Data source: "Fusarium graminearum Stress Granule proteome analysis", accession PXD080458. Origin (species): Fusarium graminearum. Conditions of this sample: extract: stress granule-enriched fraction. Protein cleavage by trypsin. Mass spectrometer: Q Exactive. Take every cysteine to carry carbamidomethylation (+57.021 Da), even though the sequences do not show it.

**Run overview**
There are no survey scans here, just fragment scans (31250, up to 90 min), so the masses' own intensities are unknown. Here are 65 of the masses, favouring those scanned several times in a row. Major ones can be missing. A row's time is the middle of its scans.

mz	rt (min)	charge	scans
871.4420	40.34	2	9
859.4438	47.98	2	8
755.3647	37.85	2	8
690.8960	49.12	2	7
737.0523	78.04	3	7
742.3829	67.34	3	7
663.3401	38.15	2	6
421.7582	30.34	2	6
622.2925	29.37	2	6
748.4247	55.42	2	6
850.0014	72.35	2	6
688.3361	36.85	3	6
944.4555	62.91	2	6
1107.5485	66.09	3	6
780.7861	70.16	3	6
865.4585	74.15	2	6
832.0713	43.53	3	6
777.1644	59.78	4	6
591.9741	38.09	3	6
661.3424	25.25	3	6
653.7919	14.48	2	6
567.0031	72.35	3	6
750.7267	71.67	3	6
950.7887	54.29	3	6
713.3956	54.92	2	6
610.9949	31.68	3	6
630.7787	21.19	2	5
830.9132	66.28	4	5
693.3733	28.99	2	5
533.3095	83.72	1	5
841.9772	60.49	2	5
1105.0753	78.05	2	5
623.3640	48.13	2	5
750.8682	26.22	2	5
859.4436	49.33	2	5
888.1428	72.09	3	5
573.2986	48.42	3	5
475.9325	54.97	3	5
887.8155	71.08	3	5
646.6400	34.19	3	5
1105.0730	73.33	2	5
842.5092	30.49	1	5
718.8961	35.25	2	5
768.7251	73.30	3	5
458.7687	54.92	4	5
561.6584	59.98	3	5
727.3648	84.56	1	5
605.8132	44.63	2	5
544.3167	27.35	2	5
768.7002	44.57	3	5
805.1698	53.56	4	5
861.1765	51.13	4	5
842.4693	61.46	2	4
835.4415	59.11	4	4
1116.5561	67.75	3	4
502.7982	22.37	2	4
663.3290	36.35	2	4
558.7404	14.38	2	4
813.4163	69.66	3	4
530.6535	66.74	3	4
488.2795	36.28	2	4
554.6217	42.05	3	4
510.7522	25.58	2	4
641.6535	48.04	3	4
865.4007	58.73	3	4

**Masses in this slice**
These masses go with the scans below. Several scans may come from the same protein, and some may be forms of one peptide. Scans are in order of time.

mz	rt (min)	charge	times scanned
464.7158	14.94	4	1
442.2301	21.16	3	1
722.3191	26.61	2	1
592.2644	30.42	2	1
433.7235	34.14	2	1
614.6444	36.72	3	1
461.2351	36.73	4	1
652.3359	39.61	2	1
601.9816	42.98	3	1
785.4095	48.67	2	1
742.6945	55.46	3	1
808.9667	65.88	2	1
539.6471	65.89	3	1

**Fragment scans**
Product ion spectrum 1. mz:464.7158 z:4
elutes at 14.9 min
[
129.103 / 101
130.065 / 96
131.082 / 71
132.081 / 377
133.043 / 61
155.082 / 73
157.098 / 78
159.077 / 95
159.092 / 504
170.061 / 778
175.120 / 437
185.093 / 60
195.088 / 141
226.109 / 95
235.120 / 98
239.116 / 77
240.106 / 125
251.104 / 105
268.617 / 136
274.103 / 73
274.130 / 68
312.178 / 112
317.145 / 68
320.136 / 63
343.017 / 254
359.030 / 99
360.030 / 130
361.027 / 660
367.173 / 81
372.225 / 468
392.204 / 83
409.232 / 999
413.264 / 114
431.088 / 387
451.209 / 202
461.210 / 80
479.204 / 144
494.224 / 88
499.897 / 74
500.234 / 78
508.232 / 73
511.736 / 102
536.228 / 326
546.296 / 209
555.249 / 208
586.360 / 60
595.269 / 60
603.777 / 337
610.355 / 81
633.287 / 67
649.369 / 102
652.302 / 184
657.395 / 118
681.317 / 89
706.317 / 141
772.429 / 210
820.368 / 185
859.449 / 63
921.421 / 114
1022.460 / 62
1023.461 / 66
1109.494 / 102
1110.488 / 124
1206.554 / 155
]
First choice: WATHGPPSTTNCHPHR, probability 99%
From: glutamine--fructose-6-phosphate transaminase (isomerizing) (FUG_LOCUS257679, I7L9F6, Gibberella zeae)
Marked peaks:
ion	m/z
y3	409.232
imm(W)	159.092
y1	175.120
y10++	603.777
y4	546.296
y9++	555.249
y6	820.368
y11++	652.302
y10	1206.554
y5	706.317
y9 isotope	1110.488
y7	921.421
y2	312.178
y8++	511.736
y9	1109.494
y3-NH3	392.204
int ATHG	367.173
y7++	461.210
y13+++ isotope	500.234
y13+++	499.897
y6+++	274.130
int TTN	317.145
y8 isotope	1023.461
y8	1022.460
imm(C(cam))	133.043
y10-NH3++	595.269

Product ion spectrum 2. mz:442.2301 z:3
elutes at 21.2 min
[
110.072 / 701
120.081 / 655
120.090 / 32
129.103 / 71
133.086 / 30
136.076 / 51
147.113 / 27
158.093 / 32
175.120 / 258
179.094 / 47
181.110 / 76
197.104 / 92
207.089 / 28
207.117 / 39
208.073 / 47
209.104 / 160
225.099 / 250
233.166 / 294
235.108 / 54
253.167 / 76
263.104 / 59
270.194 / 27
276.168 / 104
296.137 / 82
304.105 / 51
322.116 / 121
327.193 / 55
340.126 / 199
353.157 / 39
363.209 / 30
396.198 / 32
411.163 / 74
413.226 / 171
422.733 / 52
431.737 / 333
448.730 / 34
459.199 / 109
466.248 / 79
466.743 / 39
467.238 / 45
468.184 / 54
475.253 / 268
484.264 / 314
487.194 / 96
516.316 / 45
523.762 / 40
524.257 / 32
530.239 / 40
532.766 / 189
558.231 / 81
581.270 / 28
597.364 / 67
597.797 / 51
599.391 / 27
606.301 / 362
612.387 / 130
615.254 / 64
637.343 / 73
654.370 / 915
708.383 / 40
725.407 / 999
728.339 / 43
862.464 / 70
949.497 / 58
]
First choice: IFDSHAGIAHTR, probability 99%
From: glutamine--fructose-6-phosphate transaminase (isomerizing) (FUG_LOCUS257679, I7L9F6, Gibberella zeae)
Marked peaks:
ion	m/z
y7	725.407
y6	654.370
imm(H)	110.072
imm(F)	120.081
y11++	606.301
y8++	431.737
y4	484.264
a2	233.166
y9++	475.253
y1	175.120
int SH	225.099
int DSH	340.126
y10++	532.766
y3	413.226
int HA	209.104
int DSH-H2O	322.116
y2	276.168
int FDSH	487.194
int SH-CO	197.104
int SHA	296.137
int HA-CO	181.110
int DSHA	411.163
y6-NH3	637.343
y8	862.464
int FD	263.104
y9	949.497
int FD-CO	235.108
y8-H2O++	422.733
y4-NH3	467.238
b7	728.339
y7-NH3	708.383
y10-H2O++	523.762
int SHAG	353.157
y9-NH3++	466.743
y3++	207.117
y3-NH3	396.198
y10-NH3++	524.257
y1-NH3	158.093
y7++	363.209
int SH-H2O	207.089

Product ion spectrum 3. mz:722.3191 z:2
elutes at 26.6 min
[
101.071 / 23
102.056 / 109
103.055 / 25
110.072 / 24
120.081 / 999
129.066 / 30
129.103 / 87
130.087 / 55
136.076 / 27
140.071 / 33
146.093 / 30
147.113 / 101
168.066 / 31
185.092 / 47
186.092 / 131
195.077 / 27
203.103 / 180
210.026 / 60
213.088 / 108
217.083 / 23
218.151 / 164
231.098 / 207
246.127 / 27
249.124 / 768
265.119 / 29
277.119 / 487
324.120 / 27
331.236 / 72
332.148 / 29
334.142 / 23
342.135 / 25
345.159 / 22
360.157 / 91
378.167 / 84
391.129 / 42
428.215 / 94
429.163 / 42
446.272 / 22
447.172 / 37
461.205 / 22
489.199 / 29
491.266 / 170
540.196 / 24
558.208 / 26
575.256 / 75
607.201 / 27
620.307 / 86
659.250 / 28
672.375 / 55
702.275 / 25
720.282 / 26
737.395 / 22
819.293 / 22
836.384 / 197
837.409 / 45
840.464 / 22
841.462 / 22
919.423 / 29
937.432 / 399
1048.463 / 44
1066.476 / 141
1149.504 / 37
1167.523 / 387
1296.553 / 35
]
First choice: FETETDTECIAK, probability 99%
From: glutamine--fructose-6-phosphate transaminase (isomerizing) (FUG_LOCUS257679, I7L9F6, Gibberella zeae)
Marked peaks:
ion	m/z
imm(F)	120.081
a2	249.124
b2	277.119
y8	937.432
y10	1167.523
int ET	231.098
y7	836.384
int ET-CO	203.103
y4	491.266
y2	218.151
y9	1066.476
imm(E)	102.056
int ET-H2O	213.088
y1	147.113
b3-H2O	360.157
y1-H2O	129.103
y5	620.307
b3	378.167
y10-H2O++	575.256
y3	331.236
y1-NH3	130.087
y9-H2O	1048.463
int TEC	391.129
y10-H2O	1149.504
int TETD	447.172
int TET	332.148
y8-H2O	919.423
b4-H2O	489.199
int TD	217.083
int CIA	345.159

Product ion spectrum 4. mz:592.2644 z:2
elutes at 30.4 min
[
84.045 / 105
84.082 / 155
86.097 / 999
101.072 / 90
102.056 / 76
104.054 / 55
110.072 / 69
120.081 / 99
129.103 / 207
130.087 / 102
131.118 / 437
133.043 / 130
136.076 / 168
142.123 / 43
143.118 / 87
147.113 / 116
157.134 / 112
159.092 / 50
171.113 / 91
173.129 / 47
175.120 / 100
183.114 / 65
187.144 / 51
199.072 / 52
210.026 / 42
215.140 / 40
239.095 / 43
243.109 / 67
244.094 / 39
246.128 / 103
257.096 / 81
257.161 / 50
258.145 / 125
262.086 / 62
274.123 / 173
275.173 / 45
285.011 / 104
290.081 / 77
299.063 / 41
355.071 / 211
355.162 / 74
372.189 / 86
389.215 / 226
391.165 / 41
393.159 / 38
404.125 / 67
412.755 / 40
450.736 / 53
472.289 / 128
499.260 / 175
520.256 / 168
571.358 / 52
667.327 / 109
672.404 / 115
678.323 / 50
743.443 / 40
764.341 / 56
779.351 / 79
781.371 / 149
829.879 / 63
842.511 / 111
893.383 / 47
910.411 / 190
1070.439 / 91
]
First choice: LCENFMNQK, probability 99%
From: glutamine--fructose-6-phosphate transaminase (isomerizing) (FUG_LOCUS257679, I7L9F6, Gibberella zeae)
Marked peaks:
ion	m/z
imm(L/I)	86.097
y3	389.215
y1-H2O	129.103
y7	910.411
b2	274.123
y4	520.256
imm(K-NH3)	84.082
y6	781.371
imm(C(cam))	133.043
y2-NH3	258.145
y1	147.113
y5	667.327
imm(E-H2O)	84.045
a2	246.128
y1-NH3	130.087
imm(F)	120.081
y8	1070.439
imm(Q)	101.072
y3-NH3	372.189
int CE	290.081
imm(E)	102.056
int NQ	243.109
int CEN	404.125
int CE-CO	262.086
y6-NH3	764.341
imm(M)	104.054
y2-H2O	257.161
y7-NH3	893.383
y2	275.173
int ENF	391.165
int EN	244.094
int NFM	393.159

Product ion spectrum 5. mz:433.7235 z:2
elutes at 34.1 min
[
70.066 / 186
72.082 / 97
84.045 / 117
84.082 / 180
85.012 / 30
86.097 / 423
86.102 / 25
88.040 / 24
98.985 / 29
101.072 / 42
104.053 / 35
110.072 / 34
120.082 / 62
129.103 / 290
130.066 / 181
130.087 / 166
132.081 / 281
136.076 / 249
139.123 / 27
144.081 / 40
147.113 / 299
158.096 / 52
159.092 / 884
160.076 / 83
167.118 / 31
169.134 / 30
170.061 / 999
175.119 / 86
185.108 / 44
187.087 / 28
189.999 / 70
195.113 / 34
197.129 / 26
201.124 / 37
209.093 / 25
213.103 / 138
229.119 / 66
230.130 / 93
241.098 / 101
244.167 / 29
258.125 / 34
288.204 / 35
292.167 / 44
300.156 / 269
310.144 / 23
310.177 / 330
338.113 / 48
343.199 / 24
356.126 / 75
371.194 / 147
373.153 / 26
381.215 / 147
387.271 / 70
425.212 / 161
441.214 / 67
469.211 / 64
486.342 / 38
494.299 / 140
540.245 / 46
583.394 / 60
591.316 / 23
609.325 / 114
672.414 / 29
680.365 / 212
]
First choice: WADLAYK, probability 99%
From: Uncharacterized protein (FUG_LOCUS296864, A0A2H3H235, Gibberella zeae)
Marked peaks:
ion	m/z
imm(W)	159.092
imm(L/I)	86.097
y2	310.177
y1	147.113
y1-H2O	129.103
int ADL	300.156
imm(Y)	136.076
y6	680.365
imm(K-NH3)	84.082
y1-NH3	130.087
precursor-NH3++	425.212
y3	381.215
int ADLA	371.194
y4	494.299
y5	609.325
a2	230.130
int DL	229.119
y2-H2O	292.167
int DL-CO	201.124
b2	258.125
b3	373.153
imm(D)	88.040
y5-H2O	591.316

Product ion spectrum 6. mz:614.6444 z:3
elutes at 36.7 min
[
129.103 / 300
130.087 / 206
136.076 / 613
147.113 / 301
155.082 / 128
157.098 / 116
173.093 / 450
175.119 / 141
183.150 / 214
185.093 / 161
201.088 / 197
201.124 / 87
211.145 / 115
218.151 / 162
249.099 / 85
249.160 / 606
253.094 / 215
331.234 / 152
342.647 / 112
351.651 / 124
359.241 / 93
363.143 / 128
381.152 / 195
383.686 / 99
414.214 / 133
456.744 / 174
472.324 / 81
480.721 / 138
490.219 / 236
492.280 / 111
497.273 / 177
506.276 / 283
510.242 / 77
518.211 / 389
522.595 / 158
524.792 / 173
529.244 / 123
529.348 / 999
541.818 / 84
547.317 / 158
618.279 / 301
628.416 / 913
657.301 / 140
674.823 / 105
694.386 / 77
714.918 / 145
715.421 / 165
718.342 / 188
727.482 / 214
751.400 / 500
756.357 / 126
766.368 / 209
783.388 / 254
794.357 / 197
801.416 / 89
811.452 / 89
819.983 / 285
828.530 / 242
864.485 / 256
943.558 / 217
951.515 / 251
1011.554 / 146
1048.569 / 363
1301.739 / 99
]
First choice: YIHDQHPSIGFTDLAK, probability 99%
From: glutamine--fructose-6-phosphate transaminase (isomerizing) (FUG_LOCUS257679, I7L9F6, Gibberella zeae)
Marked peaks:
ion	m/z
imm(Y)	136.076
a2	249.160
y7	751.400
int HDQH	518.211
y10	1048.569
y1	147.113
y1-H2O	129.103
y8	864.485
y14++	783.388
y9	951.515
a6	766.368
y1-NH3	130.087
b6	794.357
int HDQ	381.152
y10++	524.792
y2	218.151
y14+++	522.595
y5	547.317
y3	331.234
b5	657.301
b8-H2O++	480.721
b3	414.214
b13++	756.357
b4	529.244
y2-NH3	201.124
y6	694.386
Probably mixed in: AEPLKNDKDTVVGIIAR (3+), giving y1 175.119, b2 201.088, y3 359.241, y4 472.324, y5 529.348, y6 628.416, y7 727.482, y8 828.530, y9 943.558

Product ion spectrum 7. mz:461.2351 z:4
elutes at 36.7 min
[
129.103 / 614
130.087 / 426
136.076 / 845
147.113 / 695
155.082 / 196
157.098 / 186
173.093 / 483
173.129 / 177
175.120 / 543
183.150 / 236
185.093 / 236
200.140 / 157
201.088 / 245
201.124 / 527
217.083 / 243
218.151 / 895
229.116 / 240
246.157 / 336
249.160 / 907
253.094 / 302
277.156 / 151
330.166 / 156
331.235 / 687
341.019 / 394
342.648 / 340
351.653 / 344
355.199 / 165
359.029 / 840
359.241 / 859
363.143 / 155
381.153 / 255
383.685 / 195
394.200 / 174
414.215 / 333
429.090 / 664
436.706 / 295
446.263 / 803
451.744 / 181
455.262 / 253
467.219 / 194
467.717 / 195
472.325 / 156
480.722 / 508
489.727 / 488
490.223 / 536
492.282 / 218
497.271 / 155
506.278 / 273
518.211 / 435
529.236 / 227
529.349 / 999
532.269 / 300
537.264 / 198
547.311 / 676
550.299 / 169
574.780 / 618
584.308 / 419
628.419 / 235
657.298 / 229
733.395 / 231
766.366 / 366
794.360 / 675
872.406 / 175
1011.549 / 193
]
The same neutral mass as scan 6, in a different charge state and at about the same time. Recurring here: scan 6's b3, b5, b6, y1, y2, y3 and y5.
First choice: YIHDQHPSIGFTDLAK, probability 99%
From: glutamine--fructose-6-phosphate transaminase (isomerizing) (FUG_LOCUS257679, I7L9F6, Gibberella zeae)
Marked peaks:
ion	m/z
a2	249.160
y2	218.151
imm(Y)	136.076
y4	446.263
y1	147.113
y3	331.235
y5	547.311
b6	794.360
b10++	574.780
y1-H2O	129.103
y2-NH3	201.124
b8-H2O++	480.722
b8++	489.727
int HDQH	518.211
y1-NH3	130.087
y11-H2O++	584.308
a6	766.366
b3	414.215
int HD	253.094
int HDQ	381.153
int TD	217.083
int PS	185.093
y7-H2O	733.395
b5	657.298
b9-H2O++	537.264
int PS-CO	157.098
int PSIG	355.199
y2-H2O	200.140
int TDL	330.166
b2	277.156
Probably mixed in: AEPLKNDKDTVVGIIAR (4+), giving y1 175.120, b2 201.088, y2 246.157, y3 359.241, y4 472.325, y5 529.349, y6 628.419

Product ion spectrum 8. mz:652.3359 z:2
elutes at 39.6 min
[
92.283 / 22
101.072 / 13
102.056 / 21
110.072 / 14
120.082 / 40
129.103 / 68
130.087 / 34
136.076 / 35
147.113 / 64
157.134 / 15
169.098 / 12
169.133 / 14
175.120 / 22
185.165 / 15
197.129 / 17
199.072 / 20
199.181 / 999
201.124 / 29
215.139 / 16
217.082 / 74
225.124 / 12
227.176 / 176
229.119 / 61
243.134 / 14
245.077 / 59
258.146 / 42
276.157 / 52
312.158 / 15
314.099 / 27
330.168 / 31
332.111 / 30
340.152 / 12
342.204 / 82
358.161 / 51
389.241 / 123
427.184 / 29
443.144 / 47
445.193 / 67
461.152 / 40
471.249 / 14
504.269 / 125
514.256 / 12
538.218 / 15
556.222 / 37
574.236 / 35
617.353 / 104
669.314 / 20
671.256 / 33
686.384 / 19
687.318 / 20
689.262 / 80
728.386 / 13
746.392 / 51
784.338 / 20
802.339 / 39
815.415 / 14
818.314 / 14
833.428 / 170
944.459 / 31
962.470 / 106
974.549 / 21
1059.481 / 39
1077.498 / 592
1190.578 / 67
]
First choice: LIDESELDLEK, probability 99%
From: glutamine--fructose-6-phosphate transaminase (isomerizing) (FUG_LOCUS257679, I7L9F6, Gibberella zeae)
Marked peaks:
ion	m/z
a2	199.181
y9	1077.498
b2	227.176
y7	833.428
y4	504.269
y3	389.241
y8	962.470
y5	617.353
b3	342.204
int ES	217.082
y1-H2O	129.103
int IDES	445.193
y10	1190.578
y1	147.113
int ID	229.119
int DE	245.077
y2	276.157
int IDE	358.161
y6	746.392
y2-H2O	258.146
int DESE	461.152
y9-H2O	1059.481
y1-NH3	130.087
y8-H2O	944.459
int SEL	330.168
int DES	332.111
int ID-CO	201.124
int DES-H2O	314.099
imm(E)	102.056
int ES-H2O	199.072
b6	687.318
b6-H2O	669.314
int EL-CO	215.139
int SEL-H2O	312.158
b4	471.249
int EL	243.134
y7-H2O	815.415
y6-H2O	728.386
int IDE-H2O	340.152
int EL-H2O	225.124

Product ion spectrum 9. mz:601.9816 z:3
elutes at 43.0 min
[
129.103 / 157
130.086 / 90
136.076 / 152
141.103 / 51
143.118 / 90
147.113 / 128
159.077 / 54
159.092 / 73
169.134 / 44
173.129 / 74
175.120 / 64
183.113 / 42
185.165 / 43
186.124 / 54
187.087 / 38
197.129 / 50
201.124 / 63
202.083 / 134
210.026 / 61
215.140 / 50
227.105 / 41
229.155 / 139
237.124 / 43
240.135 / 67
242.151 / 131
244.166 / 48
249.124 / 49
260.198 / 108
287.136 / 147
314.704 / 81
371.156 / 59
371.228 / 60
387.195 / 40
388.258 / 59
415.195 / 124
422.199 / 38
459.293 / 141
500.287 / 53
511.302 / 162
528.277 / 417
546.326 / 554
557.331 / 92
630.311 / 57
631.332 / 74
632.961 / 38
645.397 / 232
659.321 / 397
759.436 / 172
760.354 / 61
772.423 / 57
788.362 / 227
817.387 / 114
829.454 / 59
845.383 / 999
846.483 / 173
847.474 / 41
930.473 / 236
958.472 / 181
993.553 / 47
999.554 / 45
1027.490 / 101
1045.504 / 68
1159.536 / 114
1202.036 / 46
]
First choice: REEIMEGLSNVSAQIK, probability 99%
From: glutamine--fructose-6-phosphate transaminase (isomerizing) (FUG_LOCUS257679, I7L9F6, Gibberella zeae)
Marked peaks:
ion	m/z
b7	845.383
y5	546.326
b4	528.277
b5	659.321
a8	930.473
y6	645.397
b6	788.362
b8	958.472
y7	759.436
y1-H2O	129.103
int SAQ	287.136
y4	459.293
int SN	202.083
int QI	242.151
y1	147.113
b3	415.195
a7	817.387
b10	1159.536
y2	260.198
b9-H2O	1027.490
y1-NH3	130.086
int LS-CO	173.129
b9	1045.504
int LS	201.124
y3-NH3	371.228
y8-NH3	829.454
y3	388.258
y12-NH3++	630.311
int SA	159.077
a4	500.287
y10-NH3	999.554
int LS-H2O	183.113
a3	387.195

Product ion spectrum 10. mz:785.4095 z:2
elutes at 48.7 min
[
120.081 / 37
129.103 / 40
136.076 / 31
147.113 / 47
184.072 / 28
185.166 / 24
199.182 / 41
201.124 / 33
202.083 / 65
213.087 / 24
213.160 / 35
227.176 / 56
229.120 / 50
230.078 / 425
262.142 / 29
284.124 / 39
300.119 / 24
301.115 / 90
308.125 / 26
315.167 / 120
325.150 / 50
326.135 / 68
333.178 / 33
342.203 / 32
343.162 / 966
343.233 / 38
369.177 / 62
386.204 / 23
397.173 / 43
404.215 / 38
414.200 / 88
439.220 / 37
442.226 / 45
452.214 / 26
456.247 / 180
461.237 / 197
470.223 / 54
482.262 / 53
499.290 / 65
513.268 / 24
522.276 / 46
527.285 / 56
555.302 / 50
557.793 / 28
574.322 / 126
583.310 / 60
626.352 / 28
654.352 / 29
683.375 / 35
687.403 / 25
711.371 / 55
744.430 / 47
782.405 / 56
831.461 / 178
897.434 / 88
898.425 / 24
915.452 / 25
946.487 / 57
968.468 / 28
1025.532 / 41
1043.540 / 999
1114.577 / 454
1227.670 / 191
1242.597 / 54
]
First choice: NDLLAPDSGLLGAADK, probability 99%
From: glutamine--fructose-6-phosphate transaminase (isomerizing) (FUG_LOCUS257679, I7L9F6, Gibberella zeae)
Marked peaks:
ion	m/z
y11	1043.540
b3	343.162
y12	1114.577
b2	230.078
y5	461.237
y13	1227.670
b4	456.247
y9	831.461
y6	574.322
a3	315.167
b3-NH3	326.135
a5	499.290
a2	202.083
int PDSGLL	583.310
y10	946.487
b5	527.285
int LL	227.176
int PDSGL	470.223
b3-H2O	325.150
int DL	229.120
y8	744.430
y1	147.113
y11++	522.276
y11-H2O	1025.532
int LL-CO	199.182
y1-H2O	129.103
int APD	284.124
y4	404.215
b4-NH3	439.220
y3	333.178
int DL-CO	201.124
int DLL	342.203
y2	262.142
y12++	557.793
y7	687.403
int PD	213.087
int PDS	300.119
y11-H2O++	513.268
y4-H2O	386.204

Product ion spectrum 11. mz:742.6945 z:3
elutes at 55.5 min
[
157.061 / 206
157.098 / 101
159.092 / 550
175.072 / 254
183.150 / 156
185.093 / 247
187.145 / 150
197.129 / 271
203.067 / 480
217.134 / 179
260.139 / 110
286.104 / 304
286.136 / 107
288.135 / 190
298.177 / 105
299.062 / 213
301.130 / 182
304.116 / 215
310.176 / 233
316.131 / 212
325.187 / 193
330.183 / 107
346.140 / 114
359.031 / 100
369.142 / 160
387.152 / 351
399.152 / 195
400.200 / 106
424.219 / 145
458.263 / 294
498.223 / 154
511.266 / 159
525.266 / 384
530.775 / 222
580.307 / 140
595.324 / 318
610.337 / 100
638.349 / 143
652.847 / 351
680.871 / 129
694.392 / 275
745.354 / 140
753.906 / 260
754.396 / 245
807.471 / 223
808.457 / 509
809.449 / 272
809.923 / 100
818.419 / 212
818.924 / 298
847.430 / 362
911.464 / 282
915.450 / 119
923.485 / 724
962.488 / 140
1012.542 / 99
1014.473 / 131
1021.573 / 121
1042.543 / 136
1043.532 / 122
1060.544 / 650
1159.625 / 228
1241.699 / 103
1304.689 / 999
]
First choice: SDTTWEFSIVHN(deam)GIITNYK, probability 98%
From: glutamine--fructose-6-phosphate transaminase (isomerizing) (FUG_LOCUS257679, I7L9F6, Gibberella zeae)
Marked peaks:
ion	m/z
y8	923.485
y9	1060.544
imm(W)	159.092
y7	808.457
b2	203.067
y4	525.266
b4-H2O	387.152
b3-H2O	286.104
y14++ isotope	818.924
y15++	911.464
y13++	753.906
a2	175.072
y2	310.176
y10	1159.625
y9++	530.775
b3	304.116
int WE	316.131
y14++	818.419
int TW	288.135
y3	424.219
y5	638.349
y10++	580.307
y9-H2O	1042.543
y9-NH3	1043.532
int TW-CO	260.139

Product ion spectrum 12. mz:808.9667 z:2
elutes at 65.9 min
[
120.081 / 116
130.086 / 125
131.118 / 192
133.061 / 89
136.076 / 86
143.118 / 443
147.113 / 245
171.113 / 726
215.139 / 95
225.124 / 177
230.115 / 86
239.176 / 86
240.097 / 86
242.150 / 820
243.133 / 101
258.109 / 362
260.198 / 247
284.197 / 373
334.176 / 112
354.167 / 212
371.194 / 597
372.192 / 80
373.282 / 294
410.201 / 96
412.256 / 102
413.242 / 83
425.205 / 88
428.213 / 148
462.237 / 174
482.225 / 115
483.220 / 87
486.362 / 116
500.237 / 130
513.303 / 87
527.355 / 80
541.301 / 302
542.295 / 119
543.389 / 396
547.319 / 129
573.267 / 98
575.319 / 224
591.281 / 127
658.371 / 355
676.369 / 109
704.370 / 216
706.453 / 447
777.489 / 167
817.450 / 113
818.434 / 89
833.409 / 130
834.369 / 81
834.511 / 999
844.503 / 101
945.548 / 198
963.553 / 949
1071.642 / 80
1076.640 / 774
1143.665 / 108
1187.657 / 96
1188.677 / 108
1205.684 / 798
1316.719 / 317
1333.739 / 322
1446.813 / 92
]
First choice: AVIQELEGAYGLLIK, probability 99%
From: glutamine--fructose-6-phosphate transaminase (isomerizing) (FUG_LOCUS257679, I7L9F6, Gibberella zeae)
Marked peaks:
ion	m/z
y8	834.511
y9	963.553
int IQ	242.150
y11	1205.684
y10	1076.640
b2	171.113
int IQE	371.194
y6	706.453
a2	143.118
y5	543.389
b3	284.197
int QE	258.109
y12-H2O++	658.371
y12	1333.739
y12-NH3	1316.719
b5	541.301
y3	373.282
y2	260.198
y1	147.113
y9-H2O	945.548
int EL-H2O	225.124
y7	777.489
int QELE	500.237
y1-NH3	130.086
y4	486.362
int YGL	334.176
b4	412.256
int EL	243.133
int EL-CO	215.139
y13	1446.813
a5	513.303
int QE-H2O	240.097
imm(Y)	136.076
int QE-CO	230.115

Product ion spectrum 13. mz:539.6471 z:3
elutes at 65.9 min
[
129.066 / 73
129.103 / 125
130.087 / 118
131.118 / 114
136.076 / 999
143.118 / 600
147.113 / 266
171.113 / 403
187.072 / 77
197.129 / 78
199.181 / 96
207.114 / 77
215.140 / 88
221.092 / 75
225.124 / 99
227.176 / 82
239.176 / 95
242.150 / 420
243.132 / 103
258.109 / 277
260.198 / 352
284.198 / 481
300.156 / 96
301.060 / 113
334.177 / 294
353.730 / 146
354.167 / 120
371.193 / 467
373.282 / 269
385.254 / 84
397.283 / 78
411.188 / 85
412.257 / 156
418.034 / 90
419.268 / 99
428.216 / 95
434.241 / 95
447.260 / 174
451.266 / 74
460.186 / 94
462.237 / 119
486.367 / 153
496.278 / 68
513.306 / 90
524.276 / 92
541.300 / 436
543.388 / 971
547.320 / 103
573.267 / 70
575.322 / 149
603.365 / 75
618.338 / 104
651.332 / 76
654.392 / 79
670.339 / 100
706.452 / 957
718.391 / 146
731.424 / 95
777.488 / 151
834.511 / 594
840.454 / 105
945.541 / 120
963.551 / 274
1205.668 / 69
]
The same neutral mass as scan 12, in a different charge state and at about the same time. The peaks in common include scan 12's y2, y3, y4, y5, y6, y7, y8 and y9.
First choice: AVIQELEGAYGLLIK, probability 99%
From: glutamine--fructose-6-phosphate transaminase (isomerizing) (FUG_LOCUS257679, I7L9F6, Gibberella zeae)
Marked peaks:
ion	m/z
imm(Y)	136.076
y5	543.388
y6	706.452
a2	143.118
y8	834.511
b3	284.198
int IQE	371.193
b5	541.300
int IQ	242.150
b2	171.113
y2	260.198
int YGL	334.177
int QE	258.109
y9	963.551
y3	373.282
y1	147.113
int YGLL	447.260
b4	412.257
y4	486.367
y7	777.488
y6++	353.730
y1-H2O	129.103
y9-H2O	945.541
y1-NH3	130.087
b8	840.454
int EL	243.132
int EL-H2O	225.124
int LL-CO	199.181
int LEG	300.156
b5-NH3	524.276
a5	513.306
int EL-CO	215.140
int LL	227.176
int GLLI	397.283
int EG	187.072
int YG	221.092
int GA	129.066
Probably mixed in: HTIVMSLIDAFPLR (3+), giving y3 385.254, b4 451.266, y5 603.365, y6 718.391

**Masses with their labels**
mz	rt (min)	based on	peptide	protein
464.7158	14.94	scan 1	WATHGPPSTTNCHPHR	glutamine--fructose-6-phosphate transaminase (isomerizing) (I7L9F6)
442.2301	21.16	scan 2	IFDSHAGIAHTR	glutamine--fructose-6-phosphate transaminase (isomerizing) (I7L9F6)
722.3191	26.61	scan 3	FETETDTECIAK	glutamine--fructose-6-phosphate transaminase (isomerizing) (I7L9F6)
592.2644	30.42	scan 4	LCENFMNQK	glutamine--fructose-6-phosphate transaminase (isomerizing) (I7L9F6)
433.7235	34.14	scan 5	WADLAYK	Uncharacterized protein (A0A2H3H235)
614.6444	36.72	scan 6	YIHDQHPSIGFTDLAK	glutamine--fructose-6-phosphate transaminase (isomerizing) (I7L9F6)
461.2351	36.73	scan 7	YIHDQHPSIGFTDLAK	glutamine--fructose-6-phosphate transaminase (isomerizing) (I7L9F6)
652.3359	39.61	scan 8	LIDESELDLEK	glutamine--fructose-6-phosphate transaminase (isomerizing) (I7L9F6)
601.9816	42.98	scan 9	REEIMEGLSNVSAQIK	glutamine--fructose-6-phosphate transaminase (isomerizing) (I7L9F6)
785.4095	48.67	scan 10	NDLLAPDSGLLGAADK	glutamine--fructose-6-phosphate transaminase (isomerizing) (I7L9F6)
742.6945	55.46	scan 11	SDTTWEFSIVHN(deam)GIITNYK	glutamine--fructose-6-phosphate transaminase (isomerizing) (I7L9F6)
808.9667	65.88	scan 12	AVIQELEGAYGLLIK	glutamine--fructose-6-phosphate transaminase (isomerizing) (I7L9F6)
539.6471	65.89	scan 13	AVIQELEGAYGLLIK	glutamine--fructose-6-phosphate transaminase (isomerizing) (I7L9F6)

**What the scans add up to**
- Scans 1, 2, 3, 4, 6, 7, 8, 9, 10, 11, 12 and 13: 10 peptides of glutamine--fructose-6-phosphate transaminase (isomerizing) (FUG_LOCUS257679, I7L9F6, Gibberella zeae). These scans cover residues 65-122, 135-146, 150-180, 237-252, 521-536 and 548-556 of its 699 residues.